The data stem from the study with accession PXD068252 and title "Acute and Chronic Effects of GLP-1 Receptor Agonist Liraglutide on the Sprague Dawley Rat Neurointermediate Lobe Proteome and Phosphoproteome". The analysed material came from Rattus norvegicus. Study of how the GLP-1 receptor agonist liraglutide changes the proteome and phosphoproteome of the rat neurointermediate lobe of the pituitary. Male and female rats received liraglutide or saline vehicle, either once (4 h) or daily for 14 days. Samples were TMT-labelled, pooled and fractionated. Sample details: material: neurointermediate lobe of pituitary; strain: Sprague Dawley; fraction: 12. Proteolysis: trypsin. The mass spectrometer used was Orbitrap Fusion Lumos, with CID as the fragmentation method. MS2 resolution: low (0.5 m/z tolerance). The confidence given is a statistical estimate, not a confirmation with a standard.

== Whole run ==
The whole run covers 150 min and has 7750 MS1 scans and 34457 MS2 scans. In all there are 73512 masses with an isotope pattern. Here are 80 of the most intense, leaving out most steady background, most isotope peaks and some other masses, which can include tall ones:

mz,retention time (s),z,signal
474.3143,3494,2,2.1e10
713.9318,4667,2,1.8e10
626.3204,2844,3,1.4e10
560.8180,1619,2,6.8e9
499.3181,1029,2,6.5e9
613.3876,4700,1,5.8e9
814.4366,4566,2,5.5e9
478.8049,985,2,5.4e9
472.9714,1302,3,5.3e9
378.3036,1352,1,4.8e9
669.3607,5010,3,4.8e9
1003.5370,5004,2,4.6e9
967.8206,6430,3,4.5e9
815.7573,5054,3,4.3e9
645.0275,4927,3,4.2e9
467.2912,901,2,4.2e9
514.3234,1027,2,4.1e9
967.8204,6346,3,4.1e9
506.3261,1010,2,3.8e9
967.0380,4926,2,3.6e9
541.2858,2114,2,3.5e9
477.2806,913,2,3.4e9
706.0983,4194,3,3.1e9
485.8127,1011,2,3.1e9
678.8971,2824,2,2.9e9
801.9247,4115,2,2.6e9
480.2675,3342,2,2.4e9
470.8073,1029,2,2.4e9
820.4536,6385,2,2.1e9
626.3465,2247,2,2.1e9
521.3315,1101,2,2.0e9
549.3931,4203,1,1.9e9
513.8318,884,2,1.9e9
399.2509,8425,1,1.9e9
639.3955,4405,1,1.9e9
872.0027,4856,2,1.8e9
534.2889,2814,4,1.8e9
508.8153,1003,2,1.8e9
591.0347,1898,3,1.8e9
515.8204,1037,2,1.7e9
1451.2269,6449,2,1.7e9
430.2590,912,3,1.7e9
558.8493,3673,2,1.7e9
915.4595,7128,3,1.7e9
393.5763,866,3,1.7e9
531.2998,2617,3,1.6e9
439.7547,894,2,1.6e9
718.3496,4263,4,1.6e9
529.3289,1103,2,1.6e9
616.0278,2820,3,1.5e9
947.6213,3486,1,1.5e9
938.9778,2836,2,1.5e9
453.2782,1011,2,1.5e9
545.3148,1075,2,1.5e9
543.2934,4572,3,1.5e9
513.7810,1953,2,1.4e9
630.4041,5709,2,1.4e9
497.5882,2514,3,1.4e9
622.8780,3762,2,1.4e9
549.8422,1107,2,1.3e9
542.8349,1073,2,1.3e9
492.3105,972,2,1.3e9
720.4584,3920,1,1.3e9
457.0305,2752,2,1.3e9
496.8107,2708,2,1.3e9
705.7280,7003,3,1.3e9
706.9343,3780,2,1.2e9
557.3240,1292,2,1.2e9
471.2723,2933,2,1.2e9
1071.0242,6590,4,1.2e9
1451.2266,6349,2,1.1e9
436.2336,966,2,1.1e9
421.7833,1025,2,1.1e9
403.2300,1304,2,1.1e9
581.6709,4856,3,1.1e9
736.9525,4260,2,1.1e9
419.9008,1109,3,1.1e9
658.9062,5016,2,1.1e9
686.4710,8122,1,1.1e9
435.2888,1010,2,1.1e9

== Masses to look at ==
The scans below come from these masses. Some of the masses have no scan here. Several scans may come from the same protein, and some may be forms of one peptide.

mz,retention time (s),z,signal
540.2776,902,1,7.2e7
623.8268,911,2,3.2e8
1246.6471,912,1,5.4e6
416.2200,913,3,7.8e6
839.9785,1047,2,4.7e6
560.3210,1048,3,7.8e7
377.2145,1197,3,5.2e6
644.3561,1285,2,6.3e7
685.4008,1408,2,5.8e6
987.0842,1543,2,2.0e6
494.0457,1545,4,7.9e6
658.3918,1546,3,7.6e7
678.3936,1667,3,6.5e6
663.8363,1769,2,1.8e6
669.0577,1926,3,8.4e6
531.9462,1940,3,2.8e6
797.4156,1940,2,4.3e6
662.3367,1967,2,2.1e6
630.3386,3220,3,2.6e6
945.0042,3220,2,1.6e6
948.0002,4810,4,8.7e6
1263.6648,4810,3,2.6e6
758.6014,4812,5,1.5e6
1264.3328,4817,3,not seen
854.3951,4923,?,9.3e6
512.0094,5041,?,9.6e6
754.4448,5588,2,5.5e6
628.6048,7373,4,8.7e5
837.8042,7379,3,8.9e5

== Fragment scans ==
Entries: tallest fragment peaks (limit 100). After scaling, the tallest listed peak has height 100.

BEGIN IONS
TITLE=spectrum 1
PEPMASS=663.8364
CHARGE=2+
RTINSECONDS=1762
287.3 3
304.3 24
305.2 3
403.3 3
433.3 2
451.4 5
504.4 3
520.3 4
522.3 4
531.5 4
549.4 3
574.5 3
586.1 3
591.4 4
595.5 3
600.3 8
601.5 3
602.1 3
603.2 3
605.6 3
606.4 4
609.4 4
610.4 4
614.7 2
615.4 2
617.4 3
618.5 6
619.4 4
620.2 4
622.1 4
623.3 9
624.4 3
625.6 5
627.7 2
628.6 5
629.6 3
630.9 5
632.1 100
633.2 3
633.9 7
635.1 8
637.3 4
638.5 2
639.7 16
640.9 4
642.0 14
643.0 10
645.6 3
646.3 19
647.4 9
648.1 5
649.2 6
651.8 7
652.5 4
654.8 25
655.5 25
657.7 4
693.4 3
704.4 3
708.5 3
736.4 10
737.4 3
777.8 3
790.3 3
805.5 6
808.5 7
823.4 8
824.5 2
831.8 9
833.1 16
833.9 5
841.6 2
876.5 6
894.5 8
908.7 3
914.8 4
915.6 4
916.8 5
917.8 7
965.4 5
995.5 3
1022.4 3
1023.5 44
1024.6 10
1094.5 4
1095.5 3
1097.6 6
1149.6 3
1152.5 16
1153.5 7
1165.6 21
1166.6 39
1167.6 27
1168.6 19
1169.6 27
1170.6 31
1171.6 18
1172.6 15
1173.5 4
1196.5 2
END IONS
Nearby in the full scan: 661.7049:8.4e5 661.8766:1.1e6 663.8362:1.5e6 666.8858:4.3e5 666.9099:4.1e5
Identified fragments: 304.3 [y2 +ER], 433.3 [y3 +E], 591.4 [y5 +SA], 704.4 [y6 +L], 965.4 [y8 +C[Carbamidomethyl]T], 522.3 [b2 +[TMTpro]-GC[Carbamidomethyl]], 623.3 [b3 +T], 736.4 [b4 +L], 823.4 [b5 +S], 894.5 [b6 +A], 1023.5 [b7 +E], 1152.5 [b8 +E], 876.5 [b6-H2O], 654.8 [precursor-H2O²⁺], 624.4 [b3 isotope], 737.4 [b4 isotope], 824.5 [b5 isotope], 1024.6 [b7 isotope], 1153.5 [b8 isotope]
Match: [TMTpro]-GC[Carbamidomethyl]TLSAEER
Estimated confidence: 99%
Other candidates: none
Protein: Guanine nucleotide-binding protein G(o) subunit alpha (Gnao1, P59215)

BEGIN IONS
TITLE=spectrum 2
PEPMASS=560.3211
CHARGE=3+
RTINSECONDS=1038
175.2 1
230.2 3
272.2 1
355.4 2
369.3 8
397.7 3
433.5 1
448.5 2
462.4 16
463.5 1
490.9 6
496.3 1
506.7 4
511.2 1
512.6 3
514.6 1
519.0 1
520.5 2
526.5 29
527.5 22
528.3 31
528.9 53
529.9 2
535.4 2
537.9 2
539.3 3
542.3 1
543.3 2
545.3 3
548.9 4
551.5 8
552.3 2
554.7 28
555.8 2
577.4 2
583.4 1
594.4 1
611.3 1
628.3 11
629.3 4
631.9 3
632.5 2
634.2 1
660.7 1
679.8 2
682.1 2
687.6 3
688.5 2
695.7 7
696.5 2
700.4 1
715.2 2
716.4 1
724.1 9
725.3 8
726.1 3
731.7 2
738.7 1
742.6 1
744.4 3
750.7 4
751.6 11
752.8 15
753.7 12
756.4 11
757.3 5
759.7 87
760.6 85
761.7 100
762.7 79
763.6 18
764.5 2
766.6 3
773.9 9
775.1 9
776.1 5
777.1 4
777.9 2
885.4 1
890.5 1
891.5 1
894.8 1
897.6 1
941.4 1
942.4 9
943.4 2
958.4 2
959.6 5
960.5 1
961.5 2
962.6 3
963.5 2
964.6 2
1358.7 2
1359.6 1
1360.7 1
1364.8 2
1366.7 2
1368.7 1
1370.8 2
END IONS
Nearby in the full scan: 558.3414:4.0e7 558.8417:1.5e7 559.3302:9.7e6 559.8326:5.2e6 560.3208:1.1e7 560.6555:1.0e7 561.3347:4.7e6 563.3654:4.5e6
Identified fragments: 628.3 [y5], 756.4 [y7 +GA], 942.4 [y9 +GE], 369.3 [b1²⁺ +[TMTpro]-K[TMTpro]], 397.7 [b2²⁺ +G], 462.4 [b3²⁺ +E], 490.9 [b4²⁺ +G], 526.5 [b5²⁺ +A], 631.9 [b7²⁺ +PN], 752.8 [b9²⁺ +QN], 962.6 [b4-H2O], 766.6 [a2], 554.7 [precursor-H2O³⁺], 629.3 [y5 isotope], 757.3 [y7 isotope], 943.4 [y9 isotope]
Match: [TMTpro]-K[TMTpro]GEGAPNQNR
Estimated confidence: 99%
Other candidates: none
Protein: Ribosome-binding protein 1 (Rrbp1, F1M853)

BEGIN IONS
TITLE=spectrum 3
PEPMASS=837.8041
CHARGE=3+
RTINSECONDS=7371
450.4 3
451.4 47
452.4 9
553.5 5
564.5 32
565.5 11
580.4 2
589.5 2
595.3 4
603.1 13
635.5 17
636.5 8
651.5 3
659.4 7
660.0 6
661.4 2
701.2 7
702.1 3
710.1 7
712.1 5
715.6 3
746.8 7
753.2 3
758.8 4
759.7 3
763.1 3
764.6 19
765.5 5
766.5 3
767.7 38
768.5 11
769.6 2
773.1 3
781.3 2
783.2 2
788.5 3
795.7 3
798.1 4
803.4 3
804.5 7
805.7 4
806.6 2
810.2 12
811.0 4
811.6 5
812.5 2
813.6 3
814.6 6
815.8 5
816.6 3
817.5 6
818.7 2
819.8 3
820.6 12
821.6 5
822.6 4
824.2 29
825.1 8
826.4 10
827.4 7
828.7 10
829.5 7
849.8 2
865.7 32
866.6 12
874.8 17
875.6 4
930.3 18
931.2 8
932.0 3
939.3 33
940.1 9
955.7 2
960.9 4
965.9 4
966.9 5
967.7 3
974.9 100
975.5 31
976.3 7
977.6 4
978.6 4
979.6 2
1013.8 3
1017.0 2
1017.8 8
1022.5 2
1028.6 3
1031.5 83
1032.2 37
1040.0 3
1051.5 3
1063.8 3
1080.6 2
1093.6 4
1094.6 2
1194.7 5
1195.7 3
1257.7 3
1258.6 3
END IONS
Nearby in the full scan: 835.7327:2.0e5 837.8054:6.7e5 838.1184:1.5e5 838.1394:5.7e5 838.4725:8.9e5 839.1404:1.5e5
Identified fragments: 451.4 [y1 +K[TMTpro]], 564.5 [y2 +I], 635.5 [y3 +A], 764.6 [y4 +E], 865.7 [y5 +T], 978.6 [y6 +I], 1093.6 [y7 +D], 1194.7 [y8 +T], 977.6 [b6], 603.1 [b8²⁺ +QV], 767.7 [b11²⁺ +LTD], 824.2 [b12²⁺ +I], 874.8 [b13²⁺ +T], 939.3 [b14²⁺ +E], 974.9 [b15²⁺ +A], 1031.5 [b16²⁺ +I], 930.3 [b14-H2O²⁺], 820.6 [a5], 452.4 [y1 isotope], 565.5 [y2 isotope], 636.5 [y3 isotope], 765.5 [y4 isotope], 866.6 [y5 isotope], 979.6 [y6 isotope], 1094.6 [y7 isotope], 1195.7 [y8 isotope]
Match: [TMTpro]-TAHSFEQVLTDITEAIK[TMTpro]
Estimated confidence: 99%
Other candidates: none
Protein: Neuronal migration protein doublecortin (Dcx, Q9ESI7) (or a close relative)

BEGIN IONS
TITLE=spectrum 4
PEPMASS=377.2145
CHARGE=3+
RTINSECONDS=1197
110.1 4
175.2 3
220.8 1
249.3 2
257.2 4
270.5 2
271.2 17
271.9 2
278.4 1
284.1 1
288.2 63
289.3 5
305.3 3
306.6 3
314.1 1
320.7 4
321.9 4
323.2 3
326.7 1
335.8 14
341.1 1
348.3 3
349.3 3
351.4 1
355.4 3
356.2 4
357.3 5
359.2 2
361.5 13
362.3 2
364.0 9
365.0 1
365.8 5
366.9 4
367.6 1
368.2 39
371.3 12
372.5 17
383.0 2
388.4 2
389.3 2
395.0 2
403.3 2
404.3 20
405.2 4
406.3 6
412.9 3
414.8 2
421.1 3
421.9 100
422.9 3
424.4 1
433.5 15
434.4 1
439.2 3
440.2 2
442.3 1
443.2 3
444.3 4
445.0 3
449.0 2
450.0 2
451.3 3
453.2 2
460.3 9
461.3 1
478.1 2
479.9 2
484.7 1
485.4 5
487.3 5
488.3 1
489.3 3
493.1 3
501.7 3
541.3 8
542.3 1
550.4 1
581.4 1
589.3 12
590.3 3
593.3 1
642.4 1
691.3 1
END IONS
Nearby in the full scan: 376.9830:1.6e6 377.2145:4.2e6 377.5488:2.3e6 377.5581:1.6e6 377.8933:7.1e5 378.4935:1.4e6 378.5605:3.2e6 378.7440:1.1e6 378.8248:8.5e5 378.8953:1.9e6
Identified fragments: 175.2 [y1 +R], 288.2 [y2 +L], 460.3 [y4 +GD], 589.3 [y5 +E], 364.0 [y6²⁺ +H], 404.3 [b1 +[TMTpro]-V], 541.3 [b2 +H], 335.8 [b3²⁺ +E], 421.9 [b5²⁺ +GD], 271.2 [y2-NH3 or b2²⁺], 371.3 [precursor-H2O³⁺], 110.1 [imm H], 405.2 [b1 isotope], 461.3 [y4 isotope], 542.3 [b2 isotope], 590.3 [y5 isotope]
Match: [TMTpro]-VHEGDLR
Estimated confidence: 99%
Other candidates: none
Protein: BTB/POZ domain-containing protein 8 (Btbd8, D4A0X3)

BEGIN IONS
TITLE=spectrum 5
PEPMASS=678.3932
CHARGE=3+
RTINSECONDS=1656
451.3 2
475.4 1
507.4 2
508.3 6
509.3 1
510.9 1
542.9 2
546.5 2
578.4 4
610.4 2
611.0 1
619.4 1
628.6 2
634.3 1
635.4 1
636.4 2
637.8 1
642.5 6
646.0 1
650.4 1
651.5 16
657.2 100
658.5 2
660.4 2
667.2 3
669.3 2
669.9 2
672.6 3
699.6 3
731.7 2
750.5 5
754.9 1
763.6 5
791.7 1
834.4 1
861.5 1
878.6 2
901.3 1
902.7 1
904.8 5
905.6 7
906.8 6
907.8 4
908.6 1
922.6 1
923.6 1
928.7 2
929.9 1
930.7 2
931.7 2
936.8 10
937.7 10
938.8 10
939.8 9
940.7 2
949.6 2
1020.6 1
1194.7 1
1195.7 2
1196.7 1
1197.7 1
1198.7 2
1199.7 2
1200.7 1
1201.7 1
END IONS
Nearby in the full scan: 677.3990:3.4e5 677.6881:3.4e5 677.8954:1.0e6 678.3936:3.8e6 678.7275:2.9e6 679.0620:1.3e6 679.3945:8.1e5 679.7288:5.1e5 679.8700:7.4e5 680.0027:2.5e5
Identified fragments: 451.3 [y1 +K[TMTpro]], 508.3 [y2 +G], 636.4 [y3 +Q], 750.5 [y4 +N], 507.4 [b3²⁺ +[TMTpro]-K[TMTpro]M[Oxidation]E], 542.9 [b4²⁺ +A], 578.4 [b5²⁺ +A], 642.5 [b6²⁺ +Q], 699.6 [b7²⁺ +N], 763.6 [b8²⁺ +Q], 672.6 [precursor-H2O³⁺], 509.3 [y2 isotope]
Match: [TMTpro]-K[TMTpro]M[Oxidation]EAAQNQGK[TMTpro]
Estimated confidence: 90%
Other candidates: none
Protein: Ribosome-binding protein 1 (Rrbp1, F1M853)

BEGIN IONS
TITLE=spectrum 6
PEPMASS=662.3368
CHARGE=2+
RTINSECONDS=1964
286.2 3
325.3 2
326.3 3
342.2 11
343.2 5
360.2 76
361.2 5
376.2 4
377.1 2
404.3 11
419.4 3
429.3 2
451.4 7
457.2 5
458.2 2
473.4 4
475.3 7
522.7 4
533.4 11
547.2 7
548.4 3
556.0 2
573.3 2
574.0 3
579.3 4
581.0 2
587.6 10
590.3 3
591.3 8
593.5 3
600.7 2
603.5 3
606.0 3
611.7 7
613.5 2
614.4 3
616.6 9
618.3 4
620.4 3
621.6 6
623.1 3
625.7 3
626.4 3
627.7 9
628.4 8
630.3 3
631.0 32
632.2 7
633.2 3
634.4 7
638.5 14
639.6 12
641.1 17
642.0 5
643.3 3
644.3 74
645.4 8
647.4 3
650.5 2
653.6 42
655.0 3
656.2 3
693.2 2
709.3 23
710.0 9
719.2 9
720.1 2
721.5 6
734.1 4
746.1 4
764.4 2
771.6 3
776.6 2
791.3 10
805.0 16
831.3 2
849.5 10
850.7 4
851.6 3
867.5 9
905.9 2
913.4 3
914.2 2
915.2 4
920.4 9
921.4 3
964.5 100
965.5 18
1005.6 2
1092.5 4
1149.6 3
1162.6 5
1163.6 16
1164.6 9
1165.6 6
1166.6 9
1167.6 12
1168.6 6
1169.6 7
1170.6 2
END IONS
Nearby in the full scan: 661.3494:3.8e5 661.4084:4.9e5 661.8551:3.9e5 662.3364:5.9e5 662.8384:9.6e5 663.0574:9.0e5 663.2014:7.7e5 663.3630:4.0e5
Identified fragments: 360.2 [y3 +QGR], 475.3 [y4 +N[Deamidated]], 791.3 [y7 +GMQ], 920.4 [y8 +E], 404.3 [b1 +[TMTpro]-V], 533.4 [b2 +E], 590.3 [b3 +G], 721.5 [b4 +M], 849.5 [b5 +Q], 964.5 [b6 +N[Deamidated]], 1092.5 [b7 +Q], 1149.6 [b8 +G], 342.2 [y3-H2O], 653.6 [precursor-H2O²⁺], 361.2 [y3 isotope], 850.7 [b5 isotope], 921.4 [y8 isotope], 965.5 [b6 isotope]
Match: [TMTpro]-VEGMQN[Deamidated]QGR
Estimated confidence: 99%
Other candidates: none
Protein: Ribosome-binding protein 1 (Rrbp1, F1M853)

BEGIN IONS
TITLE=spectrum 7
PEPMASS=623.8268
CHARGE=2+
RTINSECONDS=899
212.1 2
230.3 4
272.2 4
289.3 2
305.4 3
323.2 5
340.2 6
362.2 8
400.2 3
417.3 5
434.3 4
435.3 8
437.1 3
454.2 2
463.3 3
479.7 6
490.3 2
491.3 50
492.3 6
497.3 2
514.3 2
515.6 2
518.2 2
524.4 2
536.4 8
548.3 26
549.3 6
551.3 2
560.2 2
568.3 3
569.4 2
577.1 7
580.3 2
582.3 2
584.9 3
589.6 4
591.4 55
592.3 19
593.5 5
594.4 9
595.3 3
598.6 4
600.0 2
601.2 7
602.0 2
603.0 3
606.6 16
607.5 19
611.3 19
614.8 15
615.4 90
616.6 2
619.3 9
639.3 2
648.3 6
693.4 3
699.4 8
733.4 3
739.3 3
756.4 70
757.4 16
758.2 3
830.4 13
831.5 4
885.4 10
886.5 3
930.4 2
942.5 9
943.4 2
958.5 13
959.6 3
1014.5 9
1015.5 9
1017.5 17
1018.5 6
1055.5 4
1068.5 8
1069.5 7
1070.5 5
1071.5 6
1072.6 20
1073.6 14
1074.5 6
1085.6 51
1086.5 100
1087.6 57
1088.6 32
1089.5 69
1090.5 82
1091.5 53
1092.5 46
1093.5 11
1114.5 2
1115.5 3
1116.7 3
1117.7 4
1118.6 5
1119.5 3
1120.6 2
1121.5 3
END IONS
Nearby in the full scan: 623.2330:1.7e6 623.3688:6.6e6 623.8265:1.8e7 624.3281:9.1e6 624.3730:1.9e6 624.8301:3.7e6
Identified fragments: 289.3 [y2 +NR], 417.3 [y3 +Q], 699.4 [y6 +APN], 756.4 [y7 +G], 885.4 [y8 +E], 362.2 [b1 +[TMTpro]-G], 491.3 [b2 +E], 548.3 [b3 +G], 619.3 [b4 +A], 830.4 [b6 +PN], 958.5 [b7 +Q], 1072.6 [b8 +N], 272.2 [y2-NH3], 611.3 [y5-NH3], 739.3 [y7-NH3], 1055.5 [b8-NH3], 463.3 [a2], 614.8 [precursor-H2O²⁺], 492.3 [b2 isotope], 549.3 [b3 isotope], 757.4 [y7 isotope], 831.5 [b6 isotope], 886.5 [y8 isotope], 959.6 [b7 isotope], 1073.6 [b8 isotope]
Match: [TMTpro]-GEGAPNQNR
Estimated confidence: 99%
Other candidates: none
Protein: Ribosome-binding protein 1 (Rrbp1, F1M853)

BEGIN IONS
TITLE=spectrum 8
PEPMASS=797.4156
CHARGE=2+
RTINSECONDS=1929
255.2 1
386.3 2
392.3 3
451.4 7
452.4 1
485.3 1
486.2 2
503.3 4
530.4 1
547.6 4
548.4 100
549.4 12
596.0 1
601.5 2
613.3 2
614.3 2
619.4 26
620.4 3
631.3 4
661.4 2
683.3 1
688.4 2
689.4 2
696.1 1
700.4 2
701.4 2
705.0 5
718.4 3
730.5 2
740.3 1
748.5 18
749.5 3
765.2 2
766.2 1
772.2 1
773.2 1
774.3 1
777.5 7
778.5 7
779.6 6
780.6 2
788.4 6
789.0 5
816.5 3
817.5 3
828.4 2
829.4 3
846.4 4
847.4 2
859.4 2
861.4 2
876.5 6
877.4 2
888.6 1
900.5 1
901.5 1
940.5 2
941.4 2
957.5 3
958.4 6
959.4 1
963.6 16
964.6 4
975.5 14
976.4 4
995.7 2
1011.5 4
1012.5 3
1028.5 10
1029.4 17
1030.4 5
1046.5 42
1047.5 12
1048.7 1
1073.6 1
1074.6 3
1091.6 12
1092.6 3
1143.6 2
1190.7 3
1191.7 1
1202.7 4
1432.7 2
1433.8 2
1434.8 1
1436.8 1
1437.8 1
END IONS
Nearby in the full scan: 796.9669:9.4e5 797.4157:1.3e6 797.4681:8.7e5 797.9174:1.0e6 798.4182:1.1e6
Identified fragments: 451.4 [y1 +K[TMTpro]], 548.4 [y2 +P], 619.4 [y3 +A], 748.5 [y4 +E], 876.5 [y5 +Q], 963.6 [y6 +S], 1091.6 [y7 +Q], 1190.7 [y8 +V], 705.0 [y10²⁺ +SM], 503.3 [b5], 631.3 [b6 +Q], 718.4 [b7 +S], 846.4 [b8 +Q], 975.5 [b9 +E], 1046.5 [b10 +A], 1143.6 [b11 +P], 730.5 [y4-H2O], 859.4 [y5-NH3], 1074.6 [y7-NH3], 386.3 [b4-H2O], 614.3 [b6-NH3], 828.4 [b8-H2O], 829.4 [b8-NH3], 957.5 [b9-H2O], 958.4 [b9-NH3], 1028.5 [b10-H2O], 1029.4 [b10-NH3], 788.4 [precursor-H2O²⁺], 452.4 [y1 isotope], 549.4 [y2 isotope], 620.4 [y3 isotope], 749.5 [y4 isotope], 847.4 [b8 isotope], 877.4 [y5 isotope], 959.4 [b9-NH3 isotope], 964.6 [y6 isotope], 976.4 [b9 isotope], 1030.4 [b10-NH3 isotope], 1047.5 [b10 isotope], 1092.6 [y7 isotope], 1191.7 [y8 isotope]
Match: NASMVQSQEAPK[TMTpro]
Estimated confidence: 99%
Other candidates: none
Protein: Ribosome-binding protein 1 (Rrbp1, F1M853)

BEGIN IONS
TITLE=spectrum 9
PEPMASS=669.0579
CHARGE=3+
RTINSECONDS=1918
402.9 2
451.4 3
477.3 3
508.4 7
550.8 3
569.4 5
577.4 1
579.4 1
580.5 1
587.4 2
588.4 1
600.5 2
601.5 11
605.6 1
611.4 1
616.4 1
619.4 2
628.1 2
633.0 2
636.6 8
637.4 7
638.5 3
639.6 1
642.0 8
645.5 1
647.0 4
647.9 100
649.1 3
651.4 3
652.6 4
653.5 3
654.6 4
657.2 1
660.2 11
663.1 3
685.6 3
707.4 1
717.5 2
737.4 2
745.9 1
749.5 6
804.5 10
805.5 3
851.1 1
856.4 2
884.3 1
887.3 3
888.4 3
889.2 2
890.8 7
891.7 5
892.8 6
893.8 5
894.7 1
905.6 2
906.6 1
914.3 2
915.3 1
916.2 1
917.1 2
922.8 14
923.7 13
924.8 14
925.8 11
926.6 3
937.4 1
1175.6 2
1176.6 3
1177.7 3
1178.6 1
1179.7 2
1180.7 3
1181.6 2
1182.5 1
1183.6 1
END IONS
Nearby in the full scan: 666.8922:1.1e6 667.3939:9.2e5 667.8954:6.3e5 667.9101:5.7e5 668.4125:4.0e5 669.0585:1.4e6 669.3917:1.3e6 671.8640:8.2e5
Identified fragments: 451.4 [y1 +K[TMTpro]], 508.4 [y2 +G], 636.6 [y3 +Q], 804.5 [y5 +PA], 402.9 [y5²⁺], 905.6 [y6 +T], 601.5 [b5²⁺], 685.6 [b7²⁺ +PA], 749.5 [b8²⁺ +Q], 805.5 [y5 isotope], 906.6 [y6 isotope]
Match: [TMTpro]-K[TMTpro]SEM[Oxidation]TPAQGK[TMTpro]
Estimated confidence: 99%
Other candidates: none
Protein: Ribosome-binding protein 1 (Rrbp1, F1M853)

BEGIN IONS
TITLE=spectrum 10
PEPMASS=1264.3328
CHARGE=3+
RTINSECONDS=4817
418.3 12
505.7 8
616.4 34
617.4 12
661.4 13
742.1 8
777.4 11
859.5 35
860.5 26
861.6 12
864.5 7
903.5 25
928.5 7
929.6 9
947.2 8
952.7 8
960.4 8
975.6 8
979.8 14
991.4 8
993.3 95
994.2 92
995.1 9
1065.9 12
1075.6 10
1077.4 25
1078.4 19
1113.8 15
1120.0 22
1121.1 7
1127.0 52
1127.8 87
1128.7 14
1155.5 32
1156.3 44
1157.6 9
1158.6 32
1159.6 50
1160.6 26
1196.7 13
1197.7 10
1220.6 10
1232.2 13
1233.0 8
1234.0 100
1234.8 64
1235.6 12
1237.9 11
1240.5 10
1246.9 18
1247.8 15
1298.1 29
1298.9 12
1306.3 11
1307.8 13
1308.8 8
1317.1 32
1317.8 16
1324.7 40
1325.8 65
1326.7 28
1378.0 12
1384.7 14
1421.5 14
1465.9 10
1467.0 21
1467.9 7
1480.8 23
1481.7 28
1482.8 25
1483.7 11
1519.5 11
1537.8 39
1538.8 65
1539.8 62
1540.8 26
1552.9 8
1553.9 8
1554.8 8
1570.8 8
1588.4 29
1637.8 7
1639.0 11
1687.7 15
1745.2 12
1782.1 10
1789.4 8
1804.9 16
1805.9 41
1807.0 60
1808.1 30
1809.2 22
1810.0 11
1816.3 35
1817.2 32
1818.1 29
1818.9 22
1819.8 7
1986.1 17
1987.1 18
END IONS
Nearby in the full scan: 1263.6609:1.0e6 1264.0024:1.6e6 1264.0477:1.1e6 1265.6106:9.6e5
Identified fragments: 616.4 [y5], 859.5 [y7 +QD], 1158.6 [y10 +PSD], 1480.8 [y13 +PPQ], 1537.8 [y14 +G], 1804.9 [y17 +PAV], 418.3 [b1 +[TMTpro]-I], 777.4 [b5], 864.5 [b6 +S], 1196.7 [b10], 1324.7 [b12 +GA], 1552.9 [b14 +PM], 993.3 [b15²⁺ +K[TMTpro]], 1077.4 [b17²⁺ +PA], 1127.0 [b18²⁺ +V], 1155.5 [b19²⁺ +G], 1465.9 [b25²⁺], 1637.8 [b28²⁺ +QDT], 617.4 [y5 isotope], 1197.7 [b10 isotope], 1553.9 [b14 isotope]
Match: [TMTpro]-ISNSASSSGTGAPMK[TMTpro]PAVGPPQPSDQDTLVQR with an M+2 precursor
Estimated confidence: 40%
Other candidates: [TMTpro]-ISNSASSSGTGAPMK[TMTpro]PAVGPPQPSDQ[Deamidated]DTLVQR with an M+1 precursor (prob. 25%); [TMTpro]-ISNSASSSGTGAPMK[TMTpro]PAVGPPQPSDQDTLVQ[Deamidated]R with an M+1 precursor (prob. 25%); [TMTpro]-ISNSASSSGTGAPMK[TMTpro]PAVGPPQ[Deamidated]PSDQDTLVQR with an M+1 precursor (prob. 5%)
Protein: PDZ and LIM domain protein 5 (Pdlim5, Q62920)

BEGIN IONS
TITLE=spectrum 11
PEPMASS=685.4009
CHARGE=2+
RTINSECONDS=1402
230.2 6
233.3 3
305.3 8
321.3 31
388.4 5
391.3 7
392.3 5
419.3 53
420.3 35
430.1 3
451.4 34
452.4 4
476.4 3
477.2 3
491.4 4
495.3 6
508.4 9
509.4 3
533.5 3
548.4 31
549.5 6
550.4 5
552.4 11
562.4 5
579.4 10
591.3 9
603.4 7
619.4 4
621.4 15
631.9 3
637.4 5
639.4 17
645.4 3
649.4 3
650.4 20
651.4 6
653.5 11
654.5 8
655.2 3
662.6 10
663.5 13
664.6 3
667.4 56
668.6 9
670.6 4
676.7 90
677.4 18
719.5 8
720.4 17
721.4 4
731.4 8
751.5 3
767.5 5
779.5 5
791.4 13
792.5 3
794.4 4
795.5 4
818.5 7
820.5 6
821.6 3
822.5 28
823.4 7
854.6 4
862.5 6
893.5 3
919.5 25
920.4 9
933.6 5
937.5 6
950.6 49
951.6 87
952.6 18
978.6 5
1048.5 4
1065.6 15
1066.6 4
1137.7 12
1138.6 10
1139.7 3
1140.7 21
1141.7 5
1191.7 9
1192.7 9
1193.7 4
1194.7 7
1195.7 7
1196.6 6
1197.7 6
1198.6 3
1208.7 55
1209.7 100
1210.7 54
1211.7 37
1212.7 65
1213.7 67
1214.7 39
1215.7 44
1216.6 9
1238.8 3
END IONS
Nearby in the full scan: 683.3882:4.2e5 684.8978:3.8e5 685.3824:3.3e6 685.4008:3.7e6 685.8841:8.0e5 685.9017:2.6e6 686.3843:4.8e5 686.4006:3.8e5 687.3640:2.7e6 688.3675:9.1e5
Identified fragments: 451.4 [y1 +K[TMTpro]], 552.4 [y2 +T], 639.4 [y3 +S], 767.5 [y4 +Q], 854.6 [y5 +S], 951.6 [y6 +P], 419.3 [b1 +[TMTpro]-N], 603.4 [b3 +PS], 731.4 [b4 +Q], 818.5 [b5 +S], 919.5 [b6 +T], 621.4 [y3-H2O], 933.6 [y6-H2O], 391.3 [a1], 676.7 [precursor-H2O²⁺], 452.4 [y1 isotope], 920.4 [b6 isotope], 952.6 [y6 isotope]
Match: [TMTpro]-NPSQSTK[TMTpro]
Estimated confidence: 80%
Other candidates: none
Protein: BTB/POZ domain-containing protein 8 (Btbd8, D4A0X3), if the peptide is right

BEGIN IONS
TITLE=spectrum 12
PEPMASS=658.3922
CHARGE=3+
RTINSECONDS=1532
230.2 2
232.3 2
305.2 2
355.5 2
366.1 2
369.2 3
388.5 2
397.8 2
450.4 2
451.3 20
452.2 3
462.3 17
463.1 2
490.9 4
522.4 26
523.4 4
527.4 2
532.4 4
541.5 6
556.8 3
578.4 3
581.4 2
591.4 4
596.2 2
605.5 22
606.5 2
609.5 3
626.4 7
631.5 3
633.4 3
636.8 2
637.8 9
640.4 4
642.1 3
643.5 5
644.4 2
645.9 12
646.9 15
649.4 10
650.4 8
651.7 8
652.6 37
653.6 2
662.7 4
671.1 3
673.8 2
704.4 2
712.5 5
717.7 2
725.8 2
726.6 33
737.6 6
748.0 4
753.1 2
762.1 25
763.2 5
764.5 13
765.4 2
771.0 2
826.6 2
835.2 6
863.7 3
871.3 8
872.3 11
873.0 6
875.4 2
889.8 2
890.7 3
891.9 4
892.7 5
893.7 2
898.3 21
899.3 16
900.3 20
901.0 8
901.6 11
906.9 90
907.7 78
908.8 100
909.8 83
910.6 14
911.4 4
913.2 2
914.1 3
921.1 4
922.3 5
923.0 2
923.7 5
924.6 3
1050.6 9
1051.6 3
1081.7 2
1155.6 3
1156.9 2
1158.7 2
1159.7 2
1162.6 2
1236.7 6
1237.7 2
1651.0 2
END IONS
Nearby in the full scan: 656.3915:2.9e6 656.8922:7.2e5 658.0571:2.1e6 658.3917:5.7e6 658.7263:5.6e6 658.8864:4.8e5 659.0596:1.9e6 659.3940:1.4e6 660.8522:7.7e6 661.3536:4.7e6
Identified fragments: 451.3 [y1 +K[TMTpro]], 522.4 [y2 +A], 764.5 [y4 +NQ], 892.7 [y5 +Q], 1050.6 [y7 +GT], 1236.7 [y9 +GE], 737.6 [b1 +[TMTpro]-K[TMTpro]], 923.7 [b3 +GE], 462.3 [b3²⁺], 490.9 [b4²⁺ +G], 1081.7 [b5 +T], 541.5 [b5²⁺], 605.5 [b6²⁺ +Q], 726.6 [b8²⁺ +NQ], 762.1 [b9²⁺ +A], 633.4 [y3-NH3], 652.6 [precursor-H2O³⁺], 452.2 [y1 isotope], 523.4 [y2 isotope], 765.4 [y4 isotope], 893.7 [y5 isotope], 924.6 [b3 isotope], 1051.6 [y7 isotope], 1237.7 [y9 isotope]
Match: [TMTpro]-K[TMTpro]GEGTQNQAK[TMTpro]
Estimated confidence: 99%
Other candidates: none
Protein: Ribosome-binding protein 1 (Rrbp1, F1M853)

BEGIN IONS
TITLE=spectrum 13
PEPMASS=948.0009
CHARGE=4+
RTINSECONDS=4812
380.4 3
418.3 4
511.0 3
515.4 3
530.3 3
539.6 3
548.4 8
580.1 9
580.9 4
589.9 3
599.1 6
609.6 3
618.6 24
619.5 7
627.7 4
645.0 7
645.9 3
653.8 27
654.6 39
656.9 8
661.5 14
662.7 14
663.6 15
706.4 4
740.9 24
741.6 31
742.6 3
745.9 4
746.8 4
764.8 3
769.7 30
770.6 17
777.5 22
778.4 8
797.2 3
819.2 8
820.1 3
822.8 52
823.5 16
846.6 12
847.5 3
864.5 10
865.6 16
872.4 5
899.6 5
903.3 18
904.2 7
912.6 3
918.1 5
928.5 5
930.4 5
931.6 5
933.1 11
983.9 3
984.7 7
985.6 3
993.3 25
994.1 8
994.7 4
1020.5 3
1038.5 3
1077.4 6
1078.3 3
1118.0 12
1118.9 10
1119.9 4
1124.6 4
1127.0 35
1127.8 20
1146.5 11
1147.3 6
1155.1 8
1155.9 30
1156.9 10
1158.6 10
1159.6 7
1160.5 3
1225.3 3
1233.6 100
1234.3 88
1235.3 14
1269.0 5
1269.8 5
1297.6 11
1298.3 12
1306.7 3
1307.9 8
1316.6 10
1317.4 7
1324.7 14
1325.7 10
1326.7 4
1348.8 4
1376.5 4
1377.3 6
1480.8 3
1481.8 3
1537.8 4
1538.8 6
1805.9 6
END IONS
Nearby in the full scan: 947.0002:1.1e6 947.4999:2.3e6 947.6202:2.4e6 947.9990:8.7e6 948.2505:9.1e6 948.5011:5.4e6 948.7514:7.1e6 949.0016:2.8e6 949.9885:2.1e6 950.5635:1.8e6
Identified fragments: 515.4 [y4], 1158.6 [y10], 580.1 [y10²⁺], 1480.8 [y13 +PPQ], 1537.8 [y14 +G], 769.7 [y14²⁺], 819.2 [y15²⁺ +V], 903.3 [y17²⁺ +PA], 1233.6 [y20²⁺ +PMK[TMTpro]], 822.8 [y20³⁺], 1297.6 [y22²⁺ +GA], 865.6 [y22³⁺], 418.3 [b1 +[TMTpro]-I], 706.4 [b4 +SNS], 777.5 [b5 +A], 864.5 [b6 +S], 1038.5 [b8 +SS], 1324.7 [b12], 993.3 [b15²⁺ +PMK[TMTpro]], 1127.0 [b18²⁺ +PAV], 1155.1 [b19²⁺ +G], 1316.6 [b22²⁺ +PPQ], 1020.5 [b8-H2O], 1306.7 [b12-H2O], 1118.0 [b18-H2O²⁺ or b18-NH3²⁺], 1146.5 [b19-H2O²⁺ or b19-NH3²⁺], 778.4 [b5 isotope], 1159.6 [y10 isotope], 1325.7 [b12 isotope], 1481.8 [y13 isotope]
Match: [TMTpro]-ISNSASSSGTGAPMK[TMTpro]PAVGPPQPSDQDTLVQR
Estimated confidence: 99%
Other candidates: none
Protein: PDZ and LIM domain protein 5 (Pdlim5, Q62920)

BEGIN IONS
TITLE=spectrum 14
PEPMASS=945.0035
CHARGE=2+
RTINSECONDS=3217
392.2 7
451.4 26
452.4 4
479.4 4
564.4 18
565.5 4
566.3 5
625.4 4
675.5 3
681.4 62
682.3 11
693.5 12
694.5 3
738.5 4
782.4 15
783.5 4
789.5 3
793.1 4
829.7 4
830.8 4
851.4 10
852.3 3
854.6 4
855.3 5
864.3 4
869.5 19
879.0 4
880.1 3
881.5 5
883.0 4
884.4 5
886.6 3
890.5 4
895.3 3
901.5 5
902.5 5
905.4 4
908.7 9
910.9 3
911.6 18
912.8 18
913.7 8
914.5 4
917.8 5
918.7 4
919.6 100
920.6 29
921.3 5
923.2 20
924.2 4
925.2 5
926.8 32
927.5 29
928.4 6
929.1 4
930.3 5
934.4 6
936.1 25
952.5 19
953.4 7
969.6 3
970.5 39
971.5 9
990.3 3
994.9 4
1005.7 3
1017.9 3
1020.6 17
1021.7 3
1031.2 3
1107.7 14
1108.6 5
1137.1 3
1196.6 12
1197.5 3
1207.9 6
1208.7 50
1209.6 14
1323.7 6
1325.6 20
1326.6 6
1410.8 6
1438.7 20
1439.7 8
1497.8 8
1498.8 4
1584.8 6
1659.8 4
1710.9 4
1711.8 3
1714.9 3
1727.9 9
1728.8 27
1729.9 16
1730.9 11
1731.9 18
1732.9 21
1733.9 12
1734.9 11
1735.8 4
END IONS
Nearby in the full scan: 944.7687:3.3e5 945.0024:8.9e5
Identified fragments: 451.4 [y1 +K[TMTpro]], 564.4 [y2 +L], 693.5 [y3 +E], 919.6 [y5 +PE], 1020.6 [y6 +T], 1107.7 [y7 +S], 1208.7 [y8 +T], 1323.7 [y9 +D], 1410.8 [y10 +S], 1497.8 [y11 +S], 392.2 [b1 +[TMTpro]-S], 479.4 [b2 +S], 566.3 [b3 +S], 681.4 [b4 +D], 782.4 [b5 +T], 869.5 [b6 +S], 970.5 [b7 +T], 1196.6 [b9 +PE], 1325.6 [b10 +E], 1438.7 [b11 +L], 675.5 [y3-H2O], 901.5 [y5-H2O], 902.5 [y5-NH3], 851.4 [b6-H2O], 952.5 [b7-H2O], 936.1 [precursor-H2O²⁺], 452.4 [y1 isotope], 565.5 [y2 isotope], 682.3 [b4 isotope], 694.5 [y3 isotope], 783.5 [b5 isotope], 852.3 [b6-H2O isotope], 920.6 [y5 isotope], 953.4 [b7-H2O isotope], 971.5 [b7 isotope], 1021.7 [y6 isotope], 1108.6 [y7 isotope], 1197.5 [b9 isotope], 1209.6 [y8 isotope], 1326.6 [b10 isotope], 1439.7 [b11 isotope], 1498.8 [y11 isotope]
Match: [TMTpro]-SSSDTSTPEELK[TMTpro]
Estimated confidence: 99%
Other candidates: none
Protein: BTB/POZ domain-containing protein 8 (Btbd8, D4A0X3)

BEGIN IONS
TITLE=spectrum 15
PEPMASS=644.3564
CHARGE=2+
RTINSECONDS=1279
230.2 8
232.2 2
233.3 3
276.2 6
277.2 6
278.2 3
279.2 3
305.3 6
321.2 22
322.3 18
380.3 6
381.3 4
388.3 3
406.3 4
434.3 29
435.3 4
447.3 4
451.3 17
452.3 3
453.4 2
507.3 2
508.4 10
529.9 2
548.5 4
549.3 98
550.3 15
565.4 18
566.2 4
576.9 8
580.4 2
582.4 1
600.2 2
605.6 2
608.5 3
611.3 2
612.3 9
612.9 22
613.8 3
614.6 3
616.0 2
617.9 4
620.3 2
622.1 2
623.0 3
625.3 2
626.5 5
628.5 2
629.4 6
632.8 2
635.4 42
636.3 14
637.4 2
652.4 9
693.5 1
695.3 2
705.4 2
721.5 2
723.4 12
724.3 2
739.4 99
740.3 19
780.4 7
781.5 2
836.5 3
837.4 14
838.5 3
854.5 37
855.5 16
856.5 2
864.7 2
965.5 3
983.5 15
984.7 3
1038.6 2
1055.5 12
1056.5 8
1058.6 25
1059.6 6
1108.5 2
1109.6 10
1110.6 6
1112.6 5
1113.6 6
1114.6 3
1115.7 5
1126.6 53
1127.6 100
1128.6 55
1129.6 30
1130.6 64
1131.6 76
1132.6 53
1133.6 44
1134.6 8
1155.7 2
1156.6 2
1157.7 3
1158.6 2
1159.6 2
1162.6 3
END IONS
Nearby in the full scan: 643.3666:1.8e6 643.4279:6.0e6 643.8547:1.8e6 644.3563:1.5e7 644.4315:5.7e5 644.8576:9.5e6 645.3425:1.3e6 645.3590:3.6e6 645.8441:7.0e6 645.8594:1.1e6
Identified fragments: 451.3 [y1 +K[TMTpro]], 508.4 [y2 +G], 565.4 [y3 +G], 652.4 [y4 +S], 739.4 [y5 +S], 854.5 [y6 +D], 434.3 [b1 +[TMTpro]-E], 549.3 [b2 +D], 636.3 [b3 +S], 723.4 [b4 +S], 780.4 [b5 +G], 837.4 [b6 +G], 721.5 [y5-H2O], 836.5 [y6-H2O], 705.4 [b4-H2O], 406.3 [a1], 695.3 [a4], 635.4 [precursor-H2O²⁺], 435.3 [b1 isotope], 452.3 [y1 isotope], 550.3 [b2 isotope], 566.2 [y3 isotope], 637.4 [b3 isotope], 724.3 [b4 isotope], 740.3 [y5 isotope], 781.5 [b5 isotope], 838.5 [b6 isotope], 855.5 [y6 isotope]
Match: [TMTpro]-EDSSGGK[TMTpro]
Estimated confidence: 99%
Other candidates: none
Protein: Shootin-1 (Shtn1, A0MZ67)

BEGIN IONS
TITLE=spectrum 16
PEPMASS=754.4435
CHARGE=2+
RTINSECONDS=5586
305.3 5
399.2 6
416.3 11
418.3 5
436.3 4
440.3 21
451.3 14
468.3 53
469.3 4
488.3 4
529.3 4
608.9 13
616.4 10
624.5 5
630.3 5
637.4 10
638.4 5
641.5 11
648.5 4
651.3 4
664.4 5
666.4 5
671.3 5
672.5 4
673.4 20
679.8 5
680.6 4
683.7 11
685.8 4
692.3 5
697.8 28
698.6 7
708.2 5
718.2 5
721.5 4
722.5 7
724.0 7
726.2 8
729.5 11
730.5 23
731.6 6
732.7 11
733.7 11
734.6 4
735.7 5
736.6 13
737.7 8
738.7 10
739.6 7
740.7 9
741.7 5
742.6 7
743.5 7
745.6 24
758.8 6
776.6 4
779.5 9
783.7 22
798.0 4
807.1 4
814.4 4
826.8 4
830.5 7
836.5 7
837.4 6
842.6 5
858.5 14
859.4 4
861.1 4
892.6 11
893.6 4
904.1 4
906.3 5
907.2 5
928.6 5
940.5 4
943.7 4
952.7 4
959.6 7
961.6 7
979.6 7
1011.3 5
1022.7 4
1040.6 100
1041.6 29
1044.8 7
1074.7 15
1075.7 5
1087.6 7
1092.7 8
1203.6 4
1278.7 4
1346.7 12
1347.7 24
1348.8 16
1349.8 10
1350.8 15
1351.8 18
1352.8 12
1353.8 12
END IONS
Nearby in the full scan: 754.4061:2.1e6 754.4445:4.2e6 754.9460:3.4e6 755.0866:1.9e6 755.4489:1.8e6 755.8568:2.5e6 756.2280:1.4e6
Identified fragments: 416.3 [y4], 529.3 [y5 +I], 616.4 [y6 +S], 729.5 [y7 +I], 842.6 [y8 +L], 943.7 [y9 +T], 1040.6 [y10 +P], 468.3 [b1 +[TMTpro]-Y], 666.4 [b3 +PT], 779.5 [b4 +L], 892.6 [b5 +I], 979.6 [b6 +S], 1092.7 [b7 +I], 399.2 [y4-NH3], 1022.7 [y10-H2O], 648.5 [b3-H2O], 961.6 [b6-H2O], 1074.7 [b7-H2O], 440.3 [a1], 745.6 [precursor-H2O²⁺], 469.3 [b1 isotope], 893.6 [b5 isotope], 1041.6 [y10 isotope], 1075.7 [b7-H2O isotope]
Match: [TMTpro]-YPTLISIPGSR
Estimated confidence: 99%
Other candidates: none
Protein: Potassium channel tetramerisation domain containing 12b (Kctd12b, A0A8I6A7D3)

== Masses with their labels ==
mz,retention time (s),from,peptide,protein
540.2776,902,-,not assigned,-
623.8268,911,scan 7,[TMTpro]-GEGAPNQNR,Rrbp1
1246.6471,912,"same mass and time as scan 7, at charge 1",[TMTpro]-GEGAPNQNR,Rrbp1
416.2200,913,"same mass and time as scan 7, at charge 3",[TMTpro]-GEGAPNQNR,Rrbp1
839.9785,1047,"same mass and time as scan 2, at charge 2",[TMTpro]-K[TMTpro]GEGAPNQNR,Rrbp1
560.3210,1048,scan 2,[TMTpro]-K[TMTpro]GEGAPNQNR,Rrbp1
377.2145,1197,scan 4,[TMTpro]-VHEGDLR,Btbd8
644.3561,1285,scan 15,[TMTpro]-EDSSGGK[TMTpro],Shtn1
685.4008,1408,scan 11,[TMTpro]-NPSQSTK[TMTpro] (uncertain),"Btbd8, if the peptide is right"
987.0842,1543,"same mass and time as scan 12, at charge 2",[TMTpro]-K[TMTpro]GEGTQNQAK[TMTpro],Rrbp1
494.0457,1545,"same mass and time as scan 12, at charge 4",[TMTpro]-K[TMTpro]GEGTQNQAK[TMTpro],Rrbp1
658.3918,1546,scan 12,[TMTpro]-K[TMTpro]GEGTQNQAK[TMTpro],Rrbp1
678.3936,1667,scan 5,[TMTpro]-K[TMTpro]M[Oxidation]EAAQNQGK[TMTpro],Rrbp1
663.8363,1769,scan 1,[TMTpro]-GC[Carbamidomethyl]TLSAEER,Gnao1
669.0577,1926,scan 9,[TMTpro]-K[TMTpro]SEM[Oxidation]TPAQGK[TMTpro],Rrbp1
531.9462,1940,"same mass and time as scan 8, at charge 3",NASMVQSQEAPK[TMTpro],Rrbp1
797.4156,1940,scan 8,NASMVQSQEAPK[TMTpro],Rrbp1
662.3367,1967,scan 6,[TMTpro]-VEGMQN[Deamidated]QGR,Rrbp1
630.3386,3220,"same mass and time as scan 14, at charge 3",[TMTpro]-SSSDTSTPEELK[TMTpro],Btbd8
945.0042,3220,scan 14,[TMTpro]-SSSDTSTPEELK[TMTpro],Btbd8
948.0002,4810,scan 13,[TMTpro]-ISNSASSSGTGAPMK[TMTpro]PAVGPPQPSDQDTLVQR,Pdlim5
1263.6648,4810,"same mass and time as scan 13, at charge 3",[TMTpro]-ISNSASSSGTGAPMK[TMTpro]PAVGPPQPSDQDTLVQR,Pdlim5
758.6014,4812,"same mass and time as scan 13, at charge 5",[TMTpro]-ISNSASSSGTGAPMK[TMTpro]PAVGPPQPSDQDTLVQR,Pdlim5
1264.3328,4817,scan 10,[TMTpro]-ISNSASSSGTGAPMK[TMTpro]PAVGPPQPSDQDTLVQR with an M+2 precursor (uncertain),Pdlim5
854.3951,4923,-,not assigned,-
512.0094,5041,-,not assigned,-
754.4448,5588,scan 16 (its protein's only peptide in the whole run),[TMTpro]-YPTLISIPGSR,Kctd12b (rests on one peptide)
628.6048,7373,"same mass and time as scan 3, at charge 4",[TMTpro]-TAHSFEQVLTDITEAIK[TMTpro],Dcx (or a close relative)
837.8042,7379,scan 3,[TMTpro]-TAHSFEQVLTDITEAIK[TMTpro],Dcx (or a close relative)

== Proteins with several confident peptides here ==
- Scans 2, 5, 6, 7, 8, 9 and 12: 7 peptides of Ribosome-binding protein 1 (Rrbp1, F1M853). These scans cover residues 260-269, 522-530, 541-550, 581-590 and 651-672 of its 1453 residues.
- Scans 4 and 14: 2 peptides of BTB/POZ domain-containing protein 8 (Btbd8, D4A0X3). These scans cover residues 1258-1276 of its 1749 residues. Scan 11 may belong here too.